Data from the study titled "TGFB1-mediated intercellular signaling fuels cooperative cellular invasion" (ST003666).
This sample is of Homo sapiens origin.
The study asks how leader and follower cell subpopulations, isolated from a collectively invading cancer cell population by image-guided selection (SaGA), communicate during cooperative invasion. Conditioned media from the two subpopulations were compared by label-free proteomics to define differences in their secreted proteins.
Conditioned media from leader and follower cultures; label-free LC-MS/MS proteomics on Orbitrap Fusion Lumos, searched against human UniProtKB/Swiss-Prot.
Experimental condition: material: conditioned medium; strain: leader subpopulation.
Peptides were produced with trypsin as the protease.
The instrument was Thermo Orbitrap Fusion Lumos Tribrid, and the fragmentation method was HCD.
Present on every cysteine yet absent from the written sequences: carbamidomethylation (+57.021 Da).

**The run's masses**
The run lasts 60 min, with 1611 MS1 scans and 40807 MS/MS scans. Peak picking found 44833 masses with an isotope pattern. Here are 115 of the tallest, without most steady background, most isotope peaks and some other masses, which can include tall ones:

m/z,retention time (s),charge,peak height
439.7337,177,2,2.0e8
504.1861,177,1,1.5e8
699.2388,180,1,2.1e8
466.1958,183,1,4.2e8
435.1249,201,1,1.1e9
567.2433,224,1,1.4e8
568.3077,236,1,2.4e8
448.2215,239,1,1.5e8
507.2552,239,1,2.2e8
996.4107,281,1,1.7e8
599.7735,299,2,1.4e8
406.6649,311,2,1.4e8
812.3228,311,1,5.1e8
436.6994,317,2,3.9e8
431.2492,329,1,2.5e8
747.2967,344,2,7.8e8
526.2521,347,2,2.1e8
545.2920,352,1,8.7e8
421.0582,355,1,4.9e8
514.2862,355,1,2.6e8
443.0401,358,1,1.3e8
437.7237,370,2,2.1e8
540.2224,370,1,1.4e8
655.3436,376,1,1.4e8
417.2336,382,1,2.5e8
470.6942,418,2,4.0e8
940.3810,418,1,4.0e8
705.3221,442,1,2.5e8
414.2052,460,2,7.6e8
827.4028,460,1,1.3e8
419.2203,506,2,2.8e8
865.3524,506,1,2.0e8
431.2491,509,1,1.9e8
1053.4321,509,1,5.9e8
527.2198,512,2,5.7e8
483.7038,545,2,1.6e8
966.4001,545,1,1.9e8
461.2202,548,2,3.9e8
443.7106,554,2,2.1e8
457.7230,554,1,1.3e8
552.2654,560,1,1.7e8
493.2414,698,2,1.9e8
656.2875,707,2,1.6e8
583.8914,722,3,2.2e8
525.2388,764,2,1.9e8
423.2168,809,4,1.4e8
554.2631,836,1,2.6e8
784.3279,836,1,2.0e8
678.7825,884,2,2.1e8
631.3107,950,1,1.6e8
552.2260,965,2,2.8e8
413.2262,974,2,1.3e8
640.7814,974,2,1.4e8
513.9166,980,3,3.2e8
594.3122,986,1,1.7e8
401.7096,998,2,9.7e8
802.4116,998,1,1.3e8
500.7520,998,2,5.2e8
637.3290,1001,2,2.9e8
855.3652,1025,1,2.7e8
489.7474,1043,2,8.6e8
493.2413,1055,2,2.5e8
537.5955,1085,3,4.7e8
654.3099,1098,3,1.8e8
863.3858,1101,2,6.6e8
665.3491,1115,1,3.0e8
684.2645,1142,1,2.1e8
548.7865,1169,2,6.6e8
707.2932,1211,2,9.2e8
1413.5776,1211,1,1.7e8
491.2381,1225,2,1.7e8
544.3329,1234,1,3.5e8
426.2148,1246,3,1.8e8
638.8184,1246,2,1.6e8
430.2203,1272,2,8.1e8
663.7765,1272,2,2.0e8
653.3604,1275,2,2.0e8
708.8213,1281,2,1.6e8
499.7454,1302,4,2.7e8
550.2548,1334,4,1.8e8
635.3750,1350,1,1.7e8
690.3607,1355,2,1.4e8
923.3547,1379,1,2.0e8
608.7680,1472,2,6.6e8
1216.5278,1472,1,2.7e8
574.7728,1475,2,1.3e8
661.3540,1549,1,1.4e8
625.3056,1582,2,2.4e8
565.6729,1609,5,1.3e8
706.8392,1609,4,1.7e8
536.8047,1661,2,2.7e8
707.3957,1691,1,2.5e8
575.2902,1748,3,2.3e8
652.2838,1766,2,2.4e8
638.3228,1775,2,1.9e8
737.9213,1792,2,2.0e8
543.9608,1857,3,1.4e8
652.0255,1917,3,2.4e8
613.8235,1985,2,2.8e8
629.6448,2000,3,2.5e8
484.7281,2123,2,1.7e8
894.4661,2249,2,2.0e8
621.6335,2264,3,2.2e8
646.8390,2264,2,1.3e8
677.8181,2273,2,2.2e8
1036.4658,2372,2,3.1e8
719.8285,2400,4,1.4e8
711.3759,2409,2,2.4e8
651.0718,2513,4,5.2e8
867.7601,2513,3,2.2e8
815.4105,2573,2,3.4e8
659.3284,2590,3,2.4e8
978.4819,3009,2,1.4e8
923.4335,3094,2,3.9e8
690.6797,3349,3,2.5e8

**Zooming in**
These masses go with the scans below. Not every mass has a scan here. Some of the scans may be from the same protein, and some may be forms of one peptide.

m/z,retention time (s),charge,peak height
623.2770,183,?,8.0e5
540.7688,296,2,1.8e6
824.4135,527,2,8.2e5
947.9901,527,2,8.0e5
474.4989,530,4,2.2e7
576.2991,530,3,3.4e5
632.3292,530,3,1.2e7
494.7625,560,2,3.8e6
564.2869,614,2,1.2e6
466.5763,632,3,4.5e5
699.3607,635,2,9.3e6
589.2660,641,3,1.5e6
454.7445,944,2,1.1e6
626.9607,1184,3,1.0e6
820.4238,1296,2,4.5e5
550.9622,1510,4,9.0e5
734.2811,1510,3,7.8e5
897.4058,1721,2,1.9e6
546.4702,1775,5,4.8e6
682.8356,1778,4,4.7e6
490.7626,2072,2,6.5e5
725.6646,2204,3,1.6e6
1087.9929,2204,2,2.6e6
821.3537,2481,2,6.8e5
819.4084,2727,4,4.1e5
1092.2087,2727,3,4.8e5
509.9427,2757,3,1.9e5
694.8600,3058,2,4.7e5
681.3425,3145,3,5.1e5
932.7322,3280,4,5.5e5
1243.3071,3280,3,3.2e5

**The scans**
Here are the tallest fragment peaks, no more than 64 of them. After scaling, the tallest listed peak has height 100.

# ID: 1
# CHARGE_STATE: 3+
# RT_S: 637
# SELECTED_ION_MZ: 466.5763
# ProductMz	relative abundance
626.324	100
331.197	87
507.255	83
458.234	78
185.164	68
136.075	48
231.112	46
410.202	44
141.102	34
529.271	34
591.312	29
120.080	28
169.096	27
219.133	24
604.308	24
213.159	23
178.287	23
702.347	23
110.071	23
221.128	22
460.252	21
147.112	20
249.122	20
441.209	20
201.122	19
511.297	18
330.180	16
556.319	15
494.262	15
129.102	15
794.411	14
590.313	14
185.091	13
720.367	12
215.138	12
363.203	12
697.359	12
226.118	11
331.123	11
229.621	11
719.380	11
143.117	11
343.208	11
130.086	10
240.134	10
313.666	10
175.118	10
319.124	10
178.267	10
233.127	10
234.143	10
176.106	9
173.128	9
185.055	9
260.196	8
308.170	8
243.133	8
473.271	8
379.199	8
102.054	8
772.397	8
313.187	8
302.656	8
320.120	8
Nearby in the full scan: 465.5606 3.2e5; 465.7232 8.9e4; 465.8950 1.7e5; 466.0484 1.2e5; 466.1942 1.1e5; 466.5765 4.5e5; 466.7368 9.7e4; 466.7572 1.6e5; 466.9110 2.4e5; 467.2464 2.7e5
Fragment ions:
mz,ion
626.324,y_6
507.255,b_5
458.234,y_4
410.202,b_4
529.271,y_5
604.308,b_6
460.252,internal PPPPA
441.209,y_4-NH3
794.411,y_8
185.091,b_2
363.203,internal PPPA
697.359,y_7
229.621,y_4 2+
240.134,internal APA
313.666,y_6 2+
772.397,b_8
ID: SPQPPPPAPAPARD
Match confidence: firm

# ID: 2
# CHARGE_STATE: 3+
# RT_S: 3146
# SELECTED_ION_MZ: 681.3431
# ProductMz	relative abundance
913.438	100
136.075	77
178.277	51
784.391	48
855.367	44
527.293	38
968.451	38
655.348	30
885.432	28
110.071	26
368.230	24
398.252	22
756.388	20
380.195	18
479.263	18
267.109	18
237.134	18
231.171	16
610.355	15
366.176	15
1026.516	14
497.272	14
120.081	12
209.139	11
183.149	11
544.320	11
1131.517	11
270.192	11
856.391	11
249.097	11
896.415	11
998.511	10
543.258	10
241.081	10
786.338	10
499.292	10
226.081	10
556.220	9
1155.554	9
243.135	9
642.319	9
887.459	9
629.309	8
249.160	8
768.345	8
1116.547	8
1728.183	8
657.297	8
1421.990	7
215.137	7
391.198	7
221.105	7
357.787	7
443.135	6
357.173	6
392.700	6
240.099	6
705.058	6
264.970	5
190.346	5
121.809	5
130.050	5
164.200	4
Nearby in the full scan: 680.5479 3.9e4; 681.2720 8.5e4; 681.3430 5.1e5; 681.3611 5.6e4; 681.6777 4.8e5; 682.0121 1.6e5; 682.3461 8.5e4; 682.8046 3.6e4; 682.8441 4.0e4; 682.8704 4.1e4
Fragment ions:
mz,ion
913.438,b_7
136.075,immonium Y
784.391,b_6
527.293,b_4
655.348,b_5
110.071,immonium H
368.230,y_3
398.252,b_3
380.195,internal IEH
479.263,y_4-H2O
267.109,internal EH
237.134,internal HV
231.171,y_2
610.355,y_5
366.176,internal EHV
1026.516,b_8
497.272,y_4
209.139,internal HV-CO
270.192,b_2
249.097,internal EH-H2O
896.415,b_7-NH3
543.258,internal YIEH
1155.554,b_9
243.135,internal EL
887.459,y_7
629.309,y_15 3+
215.137,internal EL-CO
391.198,internal NYI
392.700,b_6 2+
ID: RLQEQEELENYIEHVL
Match confidence: firm

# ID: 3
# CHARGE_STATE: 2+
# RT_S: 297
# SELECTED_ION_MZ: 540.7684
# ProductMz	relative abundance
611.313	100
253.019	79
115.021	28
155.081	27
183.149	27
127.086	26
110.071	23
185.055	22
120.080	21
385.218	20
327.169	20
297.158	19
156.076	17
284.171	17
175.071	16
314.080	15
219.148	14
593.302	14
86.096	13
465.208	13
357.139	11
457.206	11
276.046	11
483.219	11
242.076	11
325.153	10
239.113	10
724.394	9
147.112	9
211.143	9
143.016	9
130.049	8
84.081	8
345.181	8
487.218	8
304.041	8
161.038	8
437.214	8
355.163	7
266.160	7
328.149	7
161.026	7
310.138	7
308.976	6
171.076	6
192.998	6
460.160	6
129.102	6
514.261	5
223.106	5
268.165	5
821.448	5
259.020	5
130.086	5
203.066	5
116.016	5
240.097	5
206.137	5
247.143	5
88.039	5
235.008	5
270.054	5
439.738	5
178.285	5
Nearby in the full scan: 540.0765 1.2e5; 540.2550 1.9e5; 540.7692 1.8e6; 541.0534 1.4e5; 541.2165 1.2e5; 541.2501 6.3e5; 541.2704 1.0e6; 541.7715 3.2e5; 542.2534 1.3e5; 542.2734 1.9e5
Fragment ions:
mz,ion
611.313,y_5
110.071,immonium H
185.055,b_2-H2O
385.218,y_3
297.158,y_5-H2O 2+
284.171,y_2
175.071,a_2
593.302,y_5-H2O
86.096,immonium L/I
465.208,internal PETH
357.139,b_4
242.076,b_3-H2O
724.394,y_6
147.112,y_1
84.081,immonium K-NH3
266.160,y_2-H2O
328.149,internal PET
310.138,internal PET-H2O
129.102,y_1-H2O
514.261,y_4
268.165,internal GPL
821.448,y_7
130.086,y_1-NH3
203.066,b_2
88.039,a_1
439.738,y_8 2+
ID: DSGPLPETHK
Match confidence: firm

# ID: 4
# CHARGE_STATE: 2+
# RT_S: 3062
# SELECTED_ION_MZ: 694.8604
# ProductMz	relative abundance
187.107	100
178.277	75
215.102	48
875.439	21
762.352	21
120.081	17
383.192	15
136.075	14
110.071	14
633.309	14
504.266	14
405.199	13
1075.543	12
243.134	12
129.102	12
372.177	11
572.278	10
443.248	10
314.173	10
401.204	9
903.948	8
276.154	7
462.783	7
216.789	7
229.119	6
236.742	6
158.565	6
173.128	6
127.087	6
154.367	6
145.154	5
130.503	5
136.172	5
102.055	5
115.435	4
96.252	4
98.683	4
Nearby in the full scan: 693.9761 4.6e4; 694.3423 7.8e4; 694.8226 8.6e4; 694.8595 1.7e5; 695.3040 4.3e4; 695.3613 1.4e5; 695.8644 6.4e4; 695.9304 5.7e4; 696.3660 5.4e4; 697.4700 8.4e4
Fragment ions:
mz,ion
187.107,a_2
215.102,b_2
875.439,y_7
762.352,y_6
383.192,b_4-H2O
633.309,y_5
504.266,y_4
405.199,y_3
1075.543,y_9
243.134,internal IE
129.102,y_1-H2O
372.177,internal IEE
443.248,internal SIIE
314.173,b_3
401.204,b_4
276.154,y_2
229.119,internal EV
102.055,immonium E
ID: DVVSIIEEVEEK
Match confidence: firm

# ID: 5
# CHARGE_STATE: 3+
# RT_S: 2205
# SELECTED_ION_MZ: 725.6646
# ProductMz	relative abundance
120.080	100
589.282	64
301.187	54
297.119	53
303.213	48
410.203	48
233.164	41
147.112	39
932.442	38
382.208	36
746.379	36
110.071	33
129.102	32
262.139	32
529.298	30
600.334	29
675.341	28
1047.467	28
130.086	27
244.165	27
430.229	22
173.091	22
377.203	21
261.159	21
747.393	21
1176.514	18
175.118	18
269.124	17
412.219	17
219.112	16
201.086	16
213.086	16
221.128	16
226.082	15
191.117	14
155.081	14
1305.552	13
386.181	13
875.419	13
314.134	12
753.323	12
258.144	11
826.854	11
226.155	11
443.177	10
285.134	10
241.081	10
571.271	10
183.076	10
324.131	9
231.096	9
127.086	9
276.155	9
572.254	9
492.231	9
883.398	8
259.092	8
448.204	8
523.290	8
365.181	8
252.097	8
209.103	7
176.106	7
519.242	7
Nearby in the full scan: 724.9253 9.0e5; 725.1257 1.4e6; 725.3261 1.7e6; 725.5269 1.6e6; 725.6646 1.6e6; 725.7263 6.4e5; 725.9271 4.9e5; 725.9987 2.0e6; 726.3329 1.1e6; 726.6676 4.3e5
Fragment ions:
mz,ion
120.080,immonium F
297.119,b_3
303.213,y_2
410.203,b_4
932.442,y_9
382.208,a_4
746.379,y_7
675.341,y_6
1047.467,y_10
1176.514,y_11
175.118,y_1
269.124,a_3
226.082,b_2
1305.552,y_12
875.419,y_8
753.323,y_14 2+
826.854,y_15 2+
883.398,y_16 2+
523.290,b_5
365.181,y_7-NH3 2+
ID: [Gln->pyro-Glu]-QNALLFAEEEDGEAGAEDKR
Match confidence: firm

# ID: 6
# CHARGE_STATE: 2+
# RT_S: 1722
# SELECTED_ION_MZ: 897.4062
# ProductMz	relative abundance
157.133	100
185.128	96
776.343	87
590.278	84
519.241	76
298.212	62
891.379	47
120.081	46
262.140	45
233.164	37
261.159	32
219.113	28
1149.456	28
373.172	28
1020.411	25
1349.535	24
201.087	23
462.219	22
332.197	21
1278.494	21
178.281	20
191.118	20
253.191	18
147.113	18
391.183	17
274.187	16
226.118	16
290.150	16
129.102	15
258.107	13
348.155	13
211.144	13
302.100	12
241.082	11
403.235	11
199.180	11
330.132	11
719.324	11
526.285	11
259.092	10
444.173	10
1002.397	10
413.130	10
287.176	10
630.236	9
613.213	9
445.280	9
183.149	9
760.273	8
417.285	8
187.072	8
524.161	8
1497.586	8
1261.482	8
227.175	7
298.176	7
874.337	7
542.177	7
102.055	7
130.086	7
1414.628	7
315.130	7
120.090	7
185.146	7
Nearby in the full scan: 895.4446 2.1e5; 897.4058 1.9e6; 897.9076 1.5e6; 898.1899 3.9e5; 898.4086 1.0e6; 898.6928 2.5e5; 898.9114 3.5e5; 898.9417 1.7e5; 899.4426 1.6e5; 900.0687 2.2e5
Fragment ions:
mz,ion
157.133,a_2
185.128,b_2
776.343,y_8
590.278,y_6
519.241,y_5
298.212,b_3
120.081,immonium F
262.140,y_2
233.164,internal LF-CO
261.159,internal LF
219.113,internal FA
1149.456,y_11
373.172,y_3-H2O
1020.411,y_10
1349.535,y_13
201.087,internal AE
462.219,y_4
332.197,internal LFA
1278.494,y_12
191.118,internal FA-CO
147.113,y_1
391.183,y_3
129.102,y_1-H2O
258.107,internal GEA
348.155,internal FAE
302.100,internal EDG
241.082,internal EE-H2O
199.180,internal LL-CO
330.132,internal AEE
719.324,y_7
259.092,internal EE
1002.397,y_10-H2O
445.280,b_4
417.285,a_4
187.072,internal GE
1261.482,y_12-NH3
227.175,internal LL
874.337,y_9-NH3
102.055,immonium E
130.086,y_1-NH3
315.130,internal GEAG
ID: ALLFAEEEDGEAGAEDK
Match confidence: firm

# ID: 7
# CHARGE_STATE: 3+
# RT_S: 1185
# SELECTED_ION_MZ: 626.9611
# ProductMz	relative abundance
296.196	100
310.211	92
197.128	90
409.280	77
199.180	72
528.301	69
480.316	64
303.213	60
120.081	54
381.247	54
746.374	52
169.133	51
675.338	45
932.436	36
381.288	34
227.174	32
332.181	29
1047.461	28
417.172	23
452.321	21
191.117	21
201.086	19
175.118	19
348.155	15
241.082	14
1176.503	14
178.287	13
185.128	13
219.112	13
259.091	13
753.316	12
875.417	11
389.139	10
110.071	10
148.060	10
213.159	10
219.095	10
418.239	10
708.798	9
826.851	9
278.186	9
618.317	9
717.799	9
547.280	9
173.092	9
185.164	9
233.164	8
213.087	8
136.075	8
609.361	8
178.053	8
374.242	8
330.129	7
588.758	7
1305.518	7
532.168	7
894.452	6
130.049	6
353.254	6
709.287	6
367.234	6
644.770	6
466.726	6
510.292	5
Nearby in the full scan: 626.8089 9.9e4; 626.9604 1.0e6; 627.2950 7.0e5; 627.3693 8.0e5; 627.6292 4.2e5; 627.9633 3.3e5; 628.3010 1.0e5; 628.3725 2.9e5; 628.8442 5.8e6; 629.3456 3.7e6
Against scan 5, this peptide measures about 296.11 Da lighter. Shared peaks include that scan's y_6, y_7, y_8, y_9, y_10, y_11, y_14 2+ and y_15 2+. Shifted by that mass: scan 5's b_5 to 227.174 (b_2 here).
Fragment ions:
mz,ion
199.180,a_2
303.213,y_2
120.081,immonium F
746.374,y_7
675.338,y_6
932.436,y_9
227.174,b_2
1047.461,y_10
175.118,y_1
348.155,internal FAE
1176.503,y_11
753.316,y_14 2+
875.417,y_8
418.239,y_3
708.798,y_13-H2O 2+
826.851,y_15 2+
618.317,y_5
717.799,y_13 2+
547.280,y_4
374.242,b_3
330.129,internal AEE
588.758,y_11 2+
709.287,y_13-NH3 2+
644.770,y_12-NH3 2+
466.726,y_9 2+
ID: LLFAEEEDGEAGAEDKR
Match confidence: firm

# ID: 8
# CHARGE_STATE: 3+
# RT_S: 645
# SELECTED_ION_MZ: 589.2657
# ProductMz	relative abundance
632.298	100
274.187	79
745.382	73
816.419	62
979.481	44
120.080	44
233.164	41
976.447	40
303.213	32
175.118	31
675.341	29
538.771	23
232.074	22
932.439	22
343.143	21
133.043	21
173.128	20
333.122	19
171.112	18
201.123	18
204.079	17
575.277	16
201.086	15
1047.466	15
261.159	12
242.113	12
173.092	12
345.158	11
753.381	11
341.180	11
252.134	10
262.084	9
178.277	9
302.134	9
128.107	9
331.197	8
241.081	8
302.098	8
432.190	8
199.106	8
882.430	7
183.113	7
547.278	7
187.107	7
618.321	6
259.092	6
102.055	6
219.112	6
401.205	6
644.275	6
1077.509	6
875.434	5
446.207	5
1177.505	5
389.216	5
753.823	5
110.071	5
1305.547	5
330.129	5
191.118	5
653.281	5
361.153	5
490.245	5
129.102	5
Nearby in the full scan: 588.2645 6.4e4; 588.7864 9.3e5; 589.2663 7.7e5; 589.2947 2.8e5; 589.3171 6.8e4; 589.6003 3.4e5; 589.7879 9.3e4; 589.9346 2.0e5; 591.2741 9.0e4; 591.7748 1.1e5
Relative to scan 7, the neutral mass is about 113.09 Da lighter. The peaks in common include scan 7's y_1, y_2, y_4, y_5, y_6, y_9 and y_10. Moved by the same mass: scan 7's b_3 to 261.159 (b_2 here).
Fragment ions:
mz,ion
120.080,immonium F
233.164,a_2
303.213,y_2
175.118,y_1
675.341,y_6
932.439,y_9
1047.466,y_10
261.159,b_2
302.098,internal EDG
547.278,y_4
618.321,y_5
102.055,immonium E
644.275,y_12-H2O 2+
1305.547,y_12
330.129,internal AEE
653.281,y_12 2+
ID: LFAEEEDGEAGAEDKR
Match confidence: firm

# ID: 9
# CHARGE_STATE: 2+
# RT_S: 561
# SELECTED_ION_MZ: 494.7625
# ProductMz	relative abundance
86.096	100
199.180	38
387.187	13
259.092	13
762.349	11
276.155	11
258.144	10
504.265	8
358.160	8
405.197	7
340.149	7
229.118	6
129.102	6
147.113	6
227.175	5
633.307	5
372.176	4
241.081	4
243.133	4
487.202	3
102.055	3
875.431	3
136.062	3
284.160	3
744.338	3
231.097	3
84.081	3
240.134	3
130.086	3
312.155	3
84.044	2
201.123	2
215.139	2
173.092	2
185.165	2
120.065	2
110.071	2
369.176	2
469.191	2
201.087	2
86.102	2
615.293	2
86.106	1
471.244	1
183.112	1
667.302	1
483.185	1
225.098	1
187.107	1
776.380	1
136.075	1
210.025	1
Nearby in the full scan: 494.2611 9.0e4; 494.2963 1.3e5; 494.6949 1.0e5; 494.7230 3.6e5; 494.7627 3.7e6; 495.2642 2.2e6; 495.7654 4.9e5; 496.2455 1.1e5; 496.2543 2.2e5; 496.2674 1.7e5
Relative to scan 4, this peptide measures about 400.20 Da lighter. Recurring here: scan 4's y_2, y_3, y_4, y_5, y_6 and y_7.
Fragment ions:
mz,ion
86.096,immonium L/I
199.180,a_2
387.187,y_3-H2O
259.092,internal EE
762.349,y_6
276.155,y_2
258.144,y_2-H2O
504.265,y_4
358.160,internal EEV
405.197,y_3
340.149,internal EEV-H2O
229.118,internal EV
129.102,y_1-H2O
147.113,y_1
227.175,b_2
633.307,y_5
372.176,internal IEE
241.081,internal EE-H2O
243.133,internal IE
487.202,internal EEVE
102.055,immonium E
875.431,y_7
744.338,y_6-H2O
231.097,internal EE-CO
84.081,immonium K-NH3
130.086,y_1-NH3
84.044,immonium E-H2O
201.123,internal EV-CO
215.139,internal IE-CO
615.293,y_5-H2O
471.244,internal IEEV
ID: IIEEVEEK
Match confidence: firm

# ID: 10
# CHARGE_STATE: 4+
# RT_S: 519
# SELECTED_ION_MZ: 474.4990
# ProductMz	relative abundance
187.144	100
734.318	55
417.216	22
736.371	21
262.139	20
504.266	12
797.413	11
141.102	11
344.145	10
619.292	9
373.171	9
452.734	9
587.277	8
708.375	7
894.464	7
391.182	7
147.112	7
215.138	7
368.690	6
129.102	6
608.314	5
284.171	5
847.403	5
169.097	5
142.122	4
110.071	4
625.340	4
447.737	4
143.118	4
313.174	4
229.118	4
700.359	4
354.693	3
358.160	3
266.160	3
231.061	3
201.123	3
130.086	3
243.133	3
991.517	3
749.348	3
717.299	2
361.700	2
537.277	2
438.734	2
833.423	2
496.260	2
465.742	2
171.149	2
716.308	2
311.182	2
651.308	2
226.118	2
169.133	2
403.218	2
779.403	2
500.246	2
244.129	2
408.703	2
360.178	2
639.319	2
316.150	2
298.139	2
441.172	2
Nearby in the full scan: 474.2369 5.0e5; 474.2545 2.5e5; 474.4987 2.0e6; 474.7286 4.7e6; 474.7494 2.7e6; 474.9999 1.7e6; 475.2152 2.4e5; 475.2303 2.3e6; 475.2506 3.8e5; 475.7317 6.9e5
Fragment ions:
mz,ion
797.413,y_7
141.102,a_2
452.734,b_9 2+
587.277,y_5
894.464,y_8
147.112,y_1
129.102,y_1-H2O
284.171,y_2
169.097,b_2
110.071,immonium H
447.737,y_8 2+
700.359,y_6
266.160,y_2-H2O
130.086,y_1-NH3
991.517,y_9
438.734,y_8-H2O 2+
496.260,y_9 2+
779.403,y_7-H2O
500.246,y_4
ID: APPGRPEAQPPPLSSEHK
Match confidence: good

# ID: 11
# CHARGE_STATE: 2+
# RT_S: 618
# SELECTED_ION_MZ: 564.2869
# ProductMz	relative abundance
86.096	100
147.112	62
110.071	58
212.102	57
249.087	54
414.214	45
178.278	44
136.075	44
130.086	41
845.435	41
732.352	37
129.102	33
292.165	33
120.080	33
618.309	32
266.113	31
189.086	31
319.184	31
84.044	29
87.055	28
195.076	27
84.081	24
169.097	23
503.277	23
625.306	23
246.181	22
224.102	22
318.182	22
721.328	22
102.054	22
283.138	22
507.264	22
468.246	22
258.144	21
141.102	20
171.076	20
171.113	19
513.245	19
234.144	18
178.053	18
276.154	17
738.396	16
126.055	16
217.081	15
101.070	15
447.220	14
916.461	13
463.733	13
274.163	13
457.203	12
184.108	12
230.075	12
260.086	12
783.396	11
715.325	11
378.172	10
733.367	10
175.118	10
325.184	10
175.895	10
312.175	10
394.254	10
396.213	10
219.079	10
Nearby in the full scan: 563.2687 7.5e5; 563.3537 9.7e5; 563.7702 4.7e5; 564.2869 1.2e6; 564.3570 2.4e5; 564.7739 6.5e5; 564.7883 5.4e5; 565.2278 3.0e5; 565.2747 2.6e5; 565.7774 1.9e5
Fragment ions:
mz,ion
86.096,immonium L/I
147.112,y_1
212.102,b_2
414.214,y_7-H2O 2+
130.086,y_1-NH3
845.435,y_7
732.352,y_6
129.102,y_1-H2O
618.309,y_5
266.113,b_3-NH3
84.044,immonium E-H2O
87.055,a_1
195.076,b_2-NH3
84.081,immonium K-NH3
169.097,internal PA
503.277,y_4
721.328,b_7-H2O
102.054,immonium E
283.138,b_3
507.264,y_9 2+
258.144,y_2-H2O
141.102,internal PA-CO
276.154,y_2
916.461,y_8
457.203,internal LNDN
184.108,a_2
230.075,internal ND
715.325,y_6-NH3
ID: NPALNDNLEK
Match confidence: firm

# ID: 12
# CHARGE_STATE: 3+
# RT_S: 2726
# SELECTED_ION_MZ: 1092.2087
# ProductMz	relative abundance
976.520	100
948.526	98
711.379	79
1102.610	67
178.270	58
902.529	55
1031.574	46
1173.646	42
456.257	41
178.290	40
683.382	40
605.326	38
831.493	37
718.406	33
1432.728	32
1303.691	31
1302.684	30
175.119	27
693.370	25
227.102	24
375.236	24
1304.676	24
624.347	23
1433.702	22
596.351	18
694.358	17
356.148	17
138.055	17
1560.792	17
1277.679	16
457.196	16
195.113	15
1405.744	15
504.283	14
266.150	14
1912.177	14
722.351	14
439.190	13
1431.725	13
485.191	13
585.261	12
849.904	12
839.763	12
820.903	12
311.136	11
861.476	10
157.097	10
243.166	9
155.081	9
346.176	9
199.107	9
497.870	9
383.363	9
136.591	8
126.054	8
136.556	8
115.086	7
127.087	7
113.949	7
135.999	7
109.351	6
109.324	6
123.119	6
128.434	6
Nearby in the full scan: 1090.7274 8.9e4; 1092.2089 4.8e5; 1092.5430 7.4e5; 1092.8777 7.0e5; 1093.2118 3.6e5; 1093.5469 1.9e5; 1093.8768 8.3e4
Fragment ions:
mz,ion
976.520,b_10
948.526,a_10
711.379,b_7
1102.610,y_10
902.529,y_8
1031.574,y_9
1173.646,y_11
456.257,b_4
683.382,a_7
605.326,y_5
831.493,y_7
718.406,y_6
1432.728,b_15
1303.691,y_12 13C
1302.684,y_12
175.119,y_1
693.370,b_7-H2O
227.102,internal PE
375.236,y_3
624.347,b_6
596.351,a_6
694.358,b_7-NH3
356.148,internal PEE
1560.792,b_16
195.113,internal PP
504.283,y_4
266.150,internal PPA
1431.725,y_13
485.191,internal PEEE
585.261,internal PSGSQQ
820.903,y_15-NH3 2+
155.081,internal GP
199.107,internal PE-CO
127.087,internal GP-CO
ID: ALDRPASPPAPSGSQQGPEEEAAEALLTETVR
Match confidence: firm

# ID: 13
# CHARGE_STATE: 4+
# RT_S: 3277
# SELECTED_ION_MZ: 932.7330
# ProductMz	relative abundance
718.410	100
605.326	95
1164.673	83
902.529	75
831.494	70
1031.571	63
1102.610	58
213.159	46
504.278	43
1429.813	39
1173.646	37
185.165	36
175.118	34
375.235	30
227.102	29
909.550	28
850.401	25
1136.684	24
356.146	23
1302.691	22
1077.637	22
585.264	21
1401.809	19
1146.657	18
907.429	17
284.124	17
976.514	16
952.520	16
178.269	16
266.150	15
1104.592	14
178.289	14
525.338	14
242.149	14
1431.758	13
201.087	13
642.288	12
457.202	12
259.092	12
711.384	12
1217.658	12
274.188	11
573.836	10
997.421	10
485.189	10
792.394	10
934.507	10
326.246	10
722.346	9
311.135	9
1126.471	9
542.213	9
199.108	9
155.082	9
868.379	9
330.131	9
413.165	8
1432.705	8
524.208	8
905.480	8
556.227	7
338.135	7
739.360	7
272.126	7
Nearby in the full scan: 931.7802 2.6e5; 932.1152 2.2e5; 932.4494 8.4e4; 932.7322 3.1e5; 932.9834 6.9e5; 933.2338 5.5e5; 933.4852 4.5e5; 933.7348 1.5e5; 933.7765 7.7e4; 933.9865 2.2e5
Relative to scan 12, the neutral mass is about 453.30 Da heavier. Recurring here: scan 12's y_5, y_6, y_7, y_8, y_9, y_10, y_11 and y_12. Moved by the same mass: scan 12's b_4 to 909.550 (b_8 here), b_6 to 1077.637 (b_10 here), b_7 to 1164.673 (b_11 here), b_10 to 1429.813 (b_14 here).
Fragment ions:
mz,ion
718.410,y_6
605.326,y_5
1164.673,b_11
902.529,y_8
831.494,y_7
1031.571,y_9
1102.610,y_10
213.159,b_2
504.278,y_4
1429.813,b_14
1173.646,y_11
185.165,a_2
175.118,y_1
375.235,y_3
227.102,internal PE
909.550,b_8
1136.684,a_11
356.146,internal PEE
1302.691,y_12
1077.637,b_10
585.264,internal PSGSQQ
1146.657,b_11-H2O
284.124,internal GPE
266.150,internal PPA
525.338,b_5
242.149,internal LQ
201.087,internal EA
457.202,internal PSGSQ
259.092,internal EE
274.188,y_2
573.836,b_11-H2O 2+
485.189,internal PEEE
934.507,b_19-H2O 2+
326.246,b_3
199.108,internal PE-CO
155.082,internal GP
330.131,internal EEA
413.165,internal GPEE
556.227,internal PEEEA
338.135,internal PEE-H2O
272.126,internal EAA
ID: VLLQALDRPASPPAPSGSQQGPEEEAAEALLTETVR
Match confidence: firm

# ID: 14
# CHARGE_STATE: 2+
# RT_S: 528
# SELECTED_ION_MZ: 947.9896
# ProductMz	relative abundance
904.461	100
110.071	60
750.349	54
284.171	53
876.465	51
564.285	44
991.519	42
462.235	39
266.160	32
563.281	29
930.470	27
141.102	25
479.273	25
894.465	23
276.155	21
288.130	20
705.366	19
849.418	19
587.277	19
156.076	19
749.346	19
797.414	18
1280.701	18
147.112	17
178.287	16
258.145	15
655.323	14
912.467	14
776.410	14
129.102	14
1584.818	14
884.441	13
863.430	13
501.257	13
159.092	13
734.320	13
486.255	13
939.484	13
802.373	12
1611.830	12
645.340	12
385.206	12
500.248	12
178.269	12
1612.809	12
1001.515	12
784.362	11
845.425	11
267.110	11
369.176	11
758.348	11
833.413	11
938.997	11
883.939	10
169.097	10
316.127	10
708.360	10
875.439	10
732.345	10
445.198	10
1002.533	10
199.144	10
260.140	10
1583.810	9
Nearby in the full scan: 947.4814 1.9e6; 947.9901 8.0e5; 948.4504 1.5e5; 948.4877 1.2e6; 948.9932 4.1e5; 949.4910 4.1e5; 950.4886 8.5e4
The same neutral mass as scan 10, in a different charge state and at about the same time. Shared peaks include scan 10's b_2, y_1, y_2, y_4, y_5, y_7, y_8 and y_9.
Fragment ions:
mz,ion
904.461,b_9
110.071,immonium H
284.171,y_2
876.465,y_8-H2O
991.519,y_9
266.160,y_2-H2O
141.102,a_2
479.273,b_5
894.465,y_8
705.366,b_7
587.277,y_5
797.414,y_7
147.112,y_1
912.467,y_17 2+
776.410,b_8
129.102,y_1-H2O
501.257,b_10 2+
939.484,precursor-NH3 2+
385.206,internal PLSS
500.248,y_4
1612.809,y_15-NH3
1001.515,b_10
267.110,internal EH
169.097,b_2
ID: APPGRPEAQPPPLSSEHK
Match confidence: firm

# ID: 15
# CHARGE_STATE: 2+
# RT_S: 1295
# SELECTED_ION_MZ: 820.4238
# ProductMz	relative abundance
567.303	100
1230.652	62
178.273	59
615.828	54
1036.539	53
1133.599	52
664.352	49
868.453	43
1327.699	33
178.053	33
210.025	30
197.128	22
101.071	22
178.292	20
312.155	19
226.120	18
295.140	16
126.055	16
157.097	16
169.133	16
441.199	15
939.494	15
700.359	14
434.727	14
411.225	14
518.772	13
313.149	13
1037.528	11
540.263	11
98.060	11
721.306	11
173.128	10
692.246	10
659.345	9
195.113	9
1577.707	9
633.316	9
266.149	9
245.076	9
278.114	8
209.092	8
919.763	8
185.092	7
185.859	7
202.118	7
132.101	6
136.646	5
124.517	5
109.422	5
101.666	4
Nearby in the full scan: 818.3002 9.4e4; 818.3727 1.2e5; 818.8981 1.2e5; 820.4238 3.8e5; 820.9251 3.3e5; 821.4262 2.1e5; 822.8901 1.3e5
Compared with scan 1, the neutral mass is about 242.13 Da heavier. Recurring here: that scan's b_2. Shifted by that mass, divided by the ion's charge: scan 1's y_4 to 700.359 (y_6 here), y_6 to 868.453 (y_8 here), y_6 2+ to 434.727 (y_8 2+ here), y_7 to 939.494 (y_9 here), y_8 to 1036.539 (y_10 here).
Fragment ions:
mz,ion
567.303,y_11 2+
1230.652,y_12
615.828,y_12 2+
1036.539,y_10
1133.599,y_11
664.352,y_13 2+
868.453,y_8
1327.699,y_13
101.071,immonium Q
226.120,internal PQ
295.140,b_3-H2O
157.097,a_2
939.494,y_9
700.359,y_6
434.727,y_8 2+
518.772,y_10 2+
313.149,b_3
1037.528,b_11
195.113,internal PP
266.149,internal PPA
245.076,internal DE
185.092,b_2
132.101,y_1
ID: SPQPPPPAPAPARDEL
Match confidence: firm

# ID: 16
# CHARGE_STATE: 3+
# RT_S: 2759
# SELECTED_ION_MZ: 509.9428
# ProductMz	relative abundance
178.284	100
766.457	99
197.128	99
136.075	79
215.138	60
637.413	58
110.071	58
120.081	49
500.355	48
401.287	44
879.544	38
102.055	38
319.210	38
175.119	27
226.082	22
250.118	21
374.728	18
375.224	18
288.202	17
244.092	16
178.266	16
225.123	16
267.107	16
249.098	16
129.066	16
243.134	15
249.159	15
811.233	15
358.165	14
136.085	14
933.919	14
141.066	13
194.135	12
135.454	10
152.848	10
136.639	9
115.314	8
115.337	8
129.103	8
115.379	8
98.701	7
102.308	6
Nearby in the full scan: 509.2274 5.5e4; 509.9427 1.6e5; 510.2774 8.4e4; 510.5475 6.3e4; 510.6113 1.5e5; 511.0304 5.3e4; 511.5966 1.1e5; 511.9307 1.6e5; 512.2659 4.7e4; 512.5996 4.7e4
Fragment ions:
mz,ion
766.457,y_6
136.075,immonium Y
215.138,a_2
637.413,y_5
110.071,immonium H
500.355,y_4
401.287,y_3
879.544,y_7
102.055,a_1
319.210,y_5 2+
175.119,y_1
226.082,internal EN-H2O
374.728,y_6-H2O 2+
288.202,y_2
244.092,internal EN
225.123,b_2-H2O
267.107,internal EH
249.098,internal EH-H2O
243.134,b_2
ID: ELENYIEHVLLR
Match confidence: firm

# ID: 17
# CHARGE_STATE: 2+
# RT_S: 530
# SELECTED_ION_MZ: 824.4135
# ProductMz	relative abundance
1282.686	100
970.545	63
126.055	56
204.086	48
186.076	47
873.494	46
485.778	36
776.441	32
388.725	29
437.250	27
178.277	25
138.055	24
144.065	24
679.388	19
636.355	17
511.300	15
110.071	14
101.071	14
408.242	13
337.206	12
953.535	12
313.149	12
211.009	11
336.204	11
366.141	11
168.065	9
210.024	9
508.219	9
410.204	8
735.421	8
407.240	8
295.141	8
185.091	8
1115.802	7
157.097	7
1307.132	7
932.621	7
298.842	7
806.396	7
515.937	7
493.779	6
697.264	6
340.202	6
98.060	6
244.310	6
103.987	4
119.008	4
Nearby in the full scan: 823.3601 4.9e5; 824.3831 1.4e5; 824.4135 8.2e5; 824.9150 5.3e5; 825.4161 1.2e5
Fragment ions:
mz,ion
1282.686,Y0
970.545,y_10
204.086,ox HexNAc
186.076,ox HexNAc-H2O
873.494,y_9
485.778,y_10 2+
776.441,y_8
388.725,y_8 2+
437.250,y_9 2+
138.055,ox HexNAc fragment
144.065,ox HexNAc fragment
679.388,y_7
511.300,y_5
101.071,immonium Q
313.149,b_3
366.141,ox HexHexNAc
168.065,ox HexNAc-2H2O
410.204,b_4
295.141,b_3-H2O
185.091,b_2
157.097,a_2
340.202,y_7 2+
ID: S[Glycan:O-HexNAc1Hex1]PQPPPPAPAPAR
Match confidence: good

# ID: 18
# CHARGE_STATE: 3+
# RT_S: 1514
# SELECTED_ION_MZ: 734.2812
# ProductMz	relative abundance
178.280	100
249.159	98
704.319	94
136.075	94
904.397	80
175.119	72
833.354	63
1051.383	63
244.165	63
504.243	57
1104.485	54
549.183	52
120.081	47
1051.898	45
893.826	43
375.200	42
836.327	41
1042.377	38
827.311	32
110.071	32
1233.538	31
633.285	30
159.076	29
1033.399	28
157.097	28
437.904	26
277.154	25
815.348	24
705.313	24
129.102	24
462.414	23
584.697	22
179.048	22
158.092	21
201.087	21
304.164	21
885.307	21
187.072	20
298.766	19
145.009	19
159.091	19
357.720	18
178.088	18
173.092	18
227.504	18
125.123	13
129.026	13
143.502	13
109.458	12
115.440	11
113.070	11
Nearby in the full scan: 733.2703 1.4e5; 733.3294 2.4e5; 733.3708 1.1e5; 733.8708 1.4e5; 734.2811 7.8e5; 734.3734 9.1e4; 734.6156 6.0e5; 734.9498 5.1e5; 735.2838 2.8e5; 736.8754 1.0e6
Fragment ions:
mz,ion
704.319,y_6
904.397,y_8
175.119,y_1
833.354,y_7
1051.383,y_19 2+
504.243,y_4
1104.485,y_10
893.826,y_16 2+
375.200,y_3
836.327,y_15 2+
1042.377,y_19-H2O 2+
827.311,y_15-H2O 2+
1233.538,y_11
633.285,y_5
159.076,internal GE-CO
157.097,b_2
815.348,y_7-H2O
129.102,a_2
158.092,y_1-NH3
201.087,internal EA
304.164,y_2
885.307,y_16-NH3 2+
187.072,internal GE
173.092,internal EA-CO
ID: VGEEDEEAAEAEAEAEEAER and a calcium ion in place of two protons (+37.947 Da), position not fixed by the fragments
Match confidence: good

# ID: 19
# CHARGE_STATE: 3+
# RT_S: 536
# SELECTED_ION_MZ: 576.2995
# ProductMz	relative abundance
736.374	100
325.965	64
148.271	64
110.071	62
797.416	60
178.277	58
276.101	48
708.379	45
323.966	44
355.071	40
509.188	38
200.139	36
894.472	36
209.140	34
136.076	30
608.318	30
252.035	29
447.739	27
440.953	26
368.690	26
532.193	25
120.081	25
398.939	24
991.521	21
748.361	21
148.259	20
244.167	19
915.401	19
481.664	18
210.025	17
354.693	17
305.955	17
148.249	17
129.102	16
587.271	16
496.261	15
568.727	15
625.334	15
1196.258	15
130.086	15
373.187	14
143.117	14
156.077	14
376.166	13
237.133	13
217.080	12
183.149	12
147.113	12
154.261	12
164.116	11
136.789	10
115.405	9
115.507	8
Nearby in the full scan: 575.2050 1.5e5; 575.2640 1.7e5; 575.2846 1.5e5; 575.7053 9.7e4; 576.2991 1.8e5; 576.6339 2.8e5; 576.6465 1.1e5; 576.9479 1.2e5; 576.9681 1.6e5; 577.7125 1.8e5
Relative to scan 14, this peptide measures about 168.09 Da lighter. Shared peaks include scan 14's y_1, y_5, y_7, y_8 and y_9. Moved by the same mass: that scan's b_8 to 608.318 (b_6 here), b_9 to 736.374 (b_7 here).
Fragment ions:
mz,ion
736.374,b_7
110.071,immonium H
797.416,y_7
708.379,a_7
894.472,y_8
608.318,b_6
447.739,y_8 2+
368.690,b_7 2+
991.521,y_9
129.102,y_1-H2O
587.271,y_5
496.261,y_9 2+
130.086,y_1-NH3
147.113,y_1
ID: PGRPEAQPPPLSSEHK
Match confidence: good

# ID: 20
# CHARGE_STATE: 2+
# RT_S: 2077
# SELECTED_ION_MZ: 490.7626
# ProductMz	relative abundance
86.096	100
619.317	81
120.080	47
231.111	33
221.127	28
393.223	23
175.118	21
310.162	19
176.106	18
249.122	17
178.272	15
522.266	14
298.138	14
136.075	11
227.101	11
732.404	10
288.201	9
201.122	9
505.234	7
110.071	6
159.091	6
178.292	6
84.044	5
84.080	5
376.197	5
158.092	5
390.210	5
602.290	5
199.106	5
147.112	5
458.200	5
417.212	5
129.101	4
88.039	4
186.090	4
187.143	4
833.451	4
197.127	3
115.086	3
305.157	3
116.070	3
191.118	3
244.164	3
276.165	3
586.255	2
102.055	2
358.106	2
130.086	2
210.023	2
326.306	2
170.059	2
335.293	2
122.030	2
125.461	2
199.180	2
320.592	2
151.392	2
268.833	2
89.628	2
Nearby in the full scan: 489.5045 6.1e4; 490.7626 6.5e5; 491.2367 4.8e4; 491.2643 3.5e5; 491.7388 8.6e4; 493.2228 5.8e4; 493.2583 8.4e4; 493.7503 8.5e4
Fragment ions:
mz,ion
86.096,immonium L/I
619.317,y_5
120.080,immonium F
231.111,b_2-H2O
221.127,a_2
393.223,y_3
175.118,y_1
310.162,y_5 2+
249.122,b_2
522.266,y_4
298.138,internal PEA
227.101,internal PE
732.404,y_6
505.234,y_4-NH3
84.044,immonium E-H2O
376.197,y_3-NH3
158.092,y_1-NH3
602.290,y_5-NH3
199.106,internal PE-CO
833.451,y_7
305.157,y_2-NH3
102.055,immonium E
ID: FTIPEAFR
Match confidence: firm

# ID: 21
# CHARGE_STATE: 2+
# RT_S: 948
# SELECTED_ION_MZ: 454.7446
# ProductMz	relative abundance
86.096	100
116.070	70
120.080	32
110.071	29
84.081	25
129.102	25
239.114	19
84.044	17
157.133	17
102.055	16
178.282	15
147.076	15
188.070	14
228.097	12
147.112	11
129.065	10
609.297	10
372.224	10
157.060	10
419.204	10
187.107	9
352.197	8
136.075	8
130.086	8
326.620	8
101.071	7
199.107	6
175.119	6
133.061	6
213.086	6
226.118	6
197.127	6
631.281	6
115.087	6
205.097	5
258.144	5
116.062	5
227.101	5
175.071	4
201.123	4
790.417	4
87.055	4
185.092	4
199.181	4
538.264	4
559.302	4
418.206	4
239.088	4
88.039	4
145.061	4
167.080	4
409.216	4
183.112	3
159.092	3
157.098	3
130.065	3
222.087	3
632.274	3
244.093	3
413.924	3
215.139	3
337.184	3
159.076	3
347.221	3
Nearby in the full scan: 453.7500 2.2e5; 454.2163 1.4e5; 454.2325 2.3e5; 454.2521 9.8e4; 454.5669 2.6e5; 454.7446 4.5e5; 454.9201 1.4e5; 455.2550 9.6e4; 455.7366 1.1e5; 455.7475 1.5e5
Fragment ions:
mz,ion
86.096,immonium L/I
116.070,y_1
110.071,immonium H
239.114,b_2
84.044,immonium E-H2O
102.055,immonium E
609.297,b_6
187.107,y_2
352.197,b_3
538.264,b_5
409.216,b_4
ID: THLGEALAP
Match confidence: firm

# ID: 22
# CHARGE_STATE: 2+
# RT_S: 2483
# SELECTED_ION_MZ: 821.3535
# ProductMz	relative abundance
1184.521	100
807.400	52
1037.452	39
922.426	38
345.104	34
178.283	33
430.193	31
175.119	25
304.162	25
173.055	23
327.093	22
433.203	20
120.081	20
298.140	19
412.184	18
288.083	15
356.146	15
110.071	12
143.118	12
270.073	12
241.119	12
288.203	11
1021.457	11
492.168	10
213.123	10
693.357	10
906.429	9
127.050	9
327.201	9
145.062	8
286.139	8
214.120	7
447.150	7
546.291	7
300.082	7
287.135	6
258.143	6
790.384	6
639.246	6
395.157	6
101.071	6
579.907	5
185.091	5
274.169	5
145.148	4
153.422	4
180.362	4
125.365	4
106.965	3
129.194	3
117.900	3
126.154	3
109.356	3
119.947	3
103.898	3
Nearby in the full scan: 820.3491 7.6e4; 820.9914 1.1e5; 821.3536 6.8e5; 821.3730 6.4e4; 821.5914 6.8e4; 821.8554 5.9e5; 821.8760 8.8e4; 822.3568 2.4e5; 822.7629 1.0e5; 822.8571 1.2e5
Fragment ions:
mz,ion
1184.521,y_9
807.400,y_6
1037.452,y_8
922.426,y_7
345.104,b_4
175.119,y_1
304.162,y_2
173.055,b_2
327.093,b_4-H2O
433.203,y_3
120.081,immonium F
288.083,b_3
270.073,b_3-H2O
693.357,y_5
145.062,a_2
286.139,internal DGI
546.291,y_4
287.135,y_2-NH3
ID: GDDGIFDDNFIEER
Match confidence: firm

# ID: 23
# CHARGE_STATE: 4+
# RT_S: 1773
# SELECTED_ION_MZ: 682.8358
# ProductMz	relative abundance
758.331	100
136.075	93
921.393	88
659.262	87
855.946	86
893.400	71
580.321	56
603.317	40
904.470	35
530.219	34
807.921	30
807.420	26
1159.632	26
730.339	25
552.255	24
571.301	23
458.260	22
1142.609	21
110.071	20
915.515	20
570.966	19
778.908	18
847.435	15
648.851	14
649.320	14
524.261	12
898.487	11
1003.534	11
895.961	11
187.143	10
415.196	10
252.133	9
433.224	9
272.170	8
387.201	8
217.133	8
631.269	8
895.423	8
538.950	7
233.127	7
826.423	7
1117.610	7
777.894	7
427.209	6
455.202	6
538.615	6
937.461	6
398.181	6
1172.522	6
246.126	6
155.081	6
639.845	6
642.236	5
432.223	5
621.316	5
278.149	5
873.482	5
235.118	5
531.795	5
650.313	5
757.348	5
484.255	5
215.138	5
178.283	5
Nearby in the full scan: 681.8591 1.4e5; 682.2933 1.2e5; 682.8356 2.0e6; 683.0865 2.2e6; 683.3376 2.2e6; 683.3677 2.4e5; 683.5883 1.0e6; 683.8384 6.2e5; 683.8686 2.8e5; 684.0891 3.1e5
Fragment ions:
mz,ion
758.331,b_6
136.075,immonium Y
921.393,b_7
659.262,b_5
855.946,y_14 2+
893.400,a_7
580.321,y_9 2+
603.317,y_15 3+
904.470,y_15 2+
530.219,b_4
807.921,y_13 2+ 13C
807.420,y_13 2+
1159.632,y_9
730.339,a_6
552.255,internal PGPYH
571.301,y_14 3+ 13C
458.260,y_7 2+
1142.609,y_9-NH3
110.071,immonium H
915.515,y_7
570.966,y_14 3+
778.908,y_12 2+
847.435,y_14-NH3 2+
648.851,y_10 2+
898.487,y_7-NH3
895.961,y_15-NH3 2+
415.196,b_3
252.133,internal PPG
272.170,y_2
387.201,a_3
631.269,a_5
538.950,y_13 3+ 13C
455.202,internal GPYH
538.615,y_13 3+
398.181,internal PYH
1172.522,b_10
155.081,internal PG
642.236,b_5-NH3
235.118,internal HP
531.795,y_8 2+
ID: REEDEVYPPGPYHPFPNYIRPR
Match confidence: firm

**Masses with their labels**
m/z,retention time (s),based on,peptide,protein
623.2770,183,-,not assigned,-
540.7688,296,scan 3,DSGPLPETHK,VGF
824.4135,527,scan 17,S[Glycan:O-HexNAc1Hex1]PQPPPPAPAPAR,VGF
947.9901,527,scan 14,APPGRPEAQPPPLSSEHK,VGF
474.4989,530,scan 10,APPGRPEAQPPPLSSEHK,VGF
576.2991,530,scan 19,PGRPEAQPPPLSSEHK,VGF
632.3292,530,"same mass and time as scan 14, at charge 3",APPGRPEAQPPPLSSEHK,VGF
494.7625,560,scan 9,IIEEVEEK,VGF
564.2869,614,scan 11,NPALNDNLEK,CLIC1
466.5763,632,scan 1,SPQPPPPAPAPARD,VGF
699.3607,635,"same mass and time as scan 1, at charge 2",SPQPPPPAPAPARD,VGF
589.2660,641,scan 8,LFAEEEDGEAGAEDKR,VGF
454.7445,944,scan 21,THLGEALAP,VGF
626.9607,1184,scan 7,LLFAEEEDGEAGAEDKR,VGF
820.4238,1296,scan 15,SPQPPPPAPAPARDEL,VGF
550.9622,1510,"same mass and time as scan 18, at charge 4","VGEEDEEAAEAEAEAEEAER and a calcium ion in place of two protons (+37.947 Da), position not fixed by the fragments",VGF
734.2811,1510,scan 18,VGEEDEEAAEAEAEAEEAER with a calcium ion in place of two protons (+37.947 Da) (unlocalised),VGF
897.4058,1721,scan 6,ALLFAEEEDGEAGAEDK,VGF
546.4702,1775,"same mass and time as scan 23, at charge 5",REEDEVYPPGPYHPFPNYIRPR,VGF
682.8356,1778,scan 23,REEDEVYPPGPYHPFPNYIRPR,VGF
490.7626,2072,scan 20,FTIPEAFR,CLIC1
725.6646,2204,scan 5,[Gln->pyro-Glu]-QNALLFAEEEDGEAGAEDKR,VGF
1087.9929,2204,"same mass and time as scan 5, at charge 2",[Gln->pyro-Glu]-QNALLFAEEEDGEAGAEDKR,VGF
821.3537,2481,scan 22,GDDGIFDDNFIEER,SNX3
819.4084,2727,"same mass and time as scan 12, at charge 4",ALDRPASPPAPSGSQQGPEEEAAEALLTETVR,VGF
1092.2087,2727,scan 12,ALDRPASPPAPSGSQQGPEEEAAEALLTETVR,VGF
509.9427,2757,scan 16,ELENYIEHVLLR,VGF
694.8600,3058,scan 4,DVVSIIEEVEEK,VGF
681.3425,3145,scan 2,RLQEQEELENYIEHVL,VGF
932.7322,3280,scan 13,VLLQALDRPASPPAPSGSQQGPEEEAAEALLTETVR,VGF
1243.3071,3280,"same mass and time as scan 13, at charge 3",VLLQALDRPASPPAPSGSQQGPEEEAAEALLTETVR,VGF

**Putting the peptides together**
- Scans 1, 2, 3, 4, 5, 6, 7, 8, 9, 10, 12, 13, 14, 15, 16, 17, 18, 19, 21 and 23: 19 peptides of Neurosecretory protein VGF (VGF, O15240). These scans cover residues 23-40, 85-120, 237-246, 256-264, 378-397, 400-419, 468-479, 505-520, 532-553 and 596-613 of its 615 residues.
- Scans 11 and 20: 2 peptides of Chloride intracellular channel protein 1 (CLIC1, O00299). These scans cover residues 122-131 and 197-204 of its 241 residues.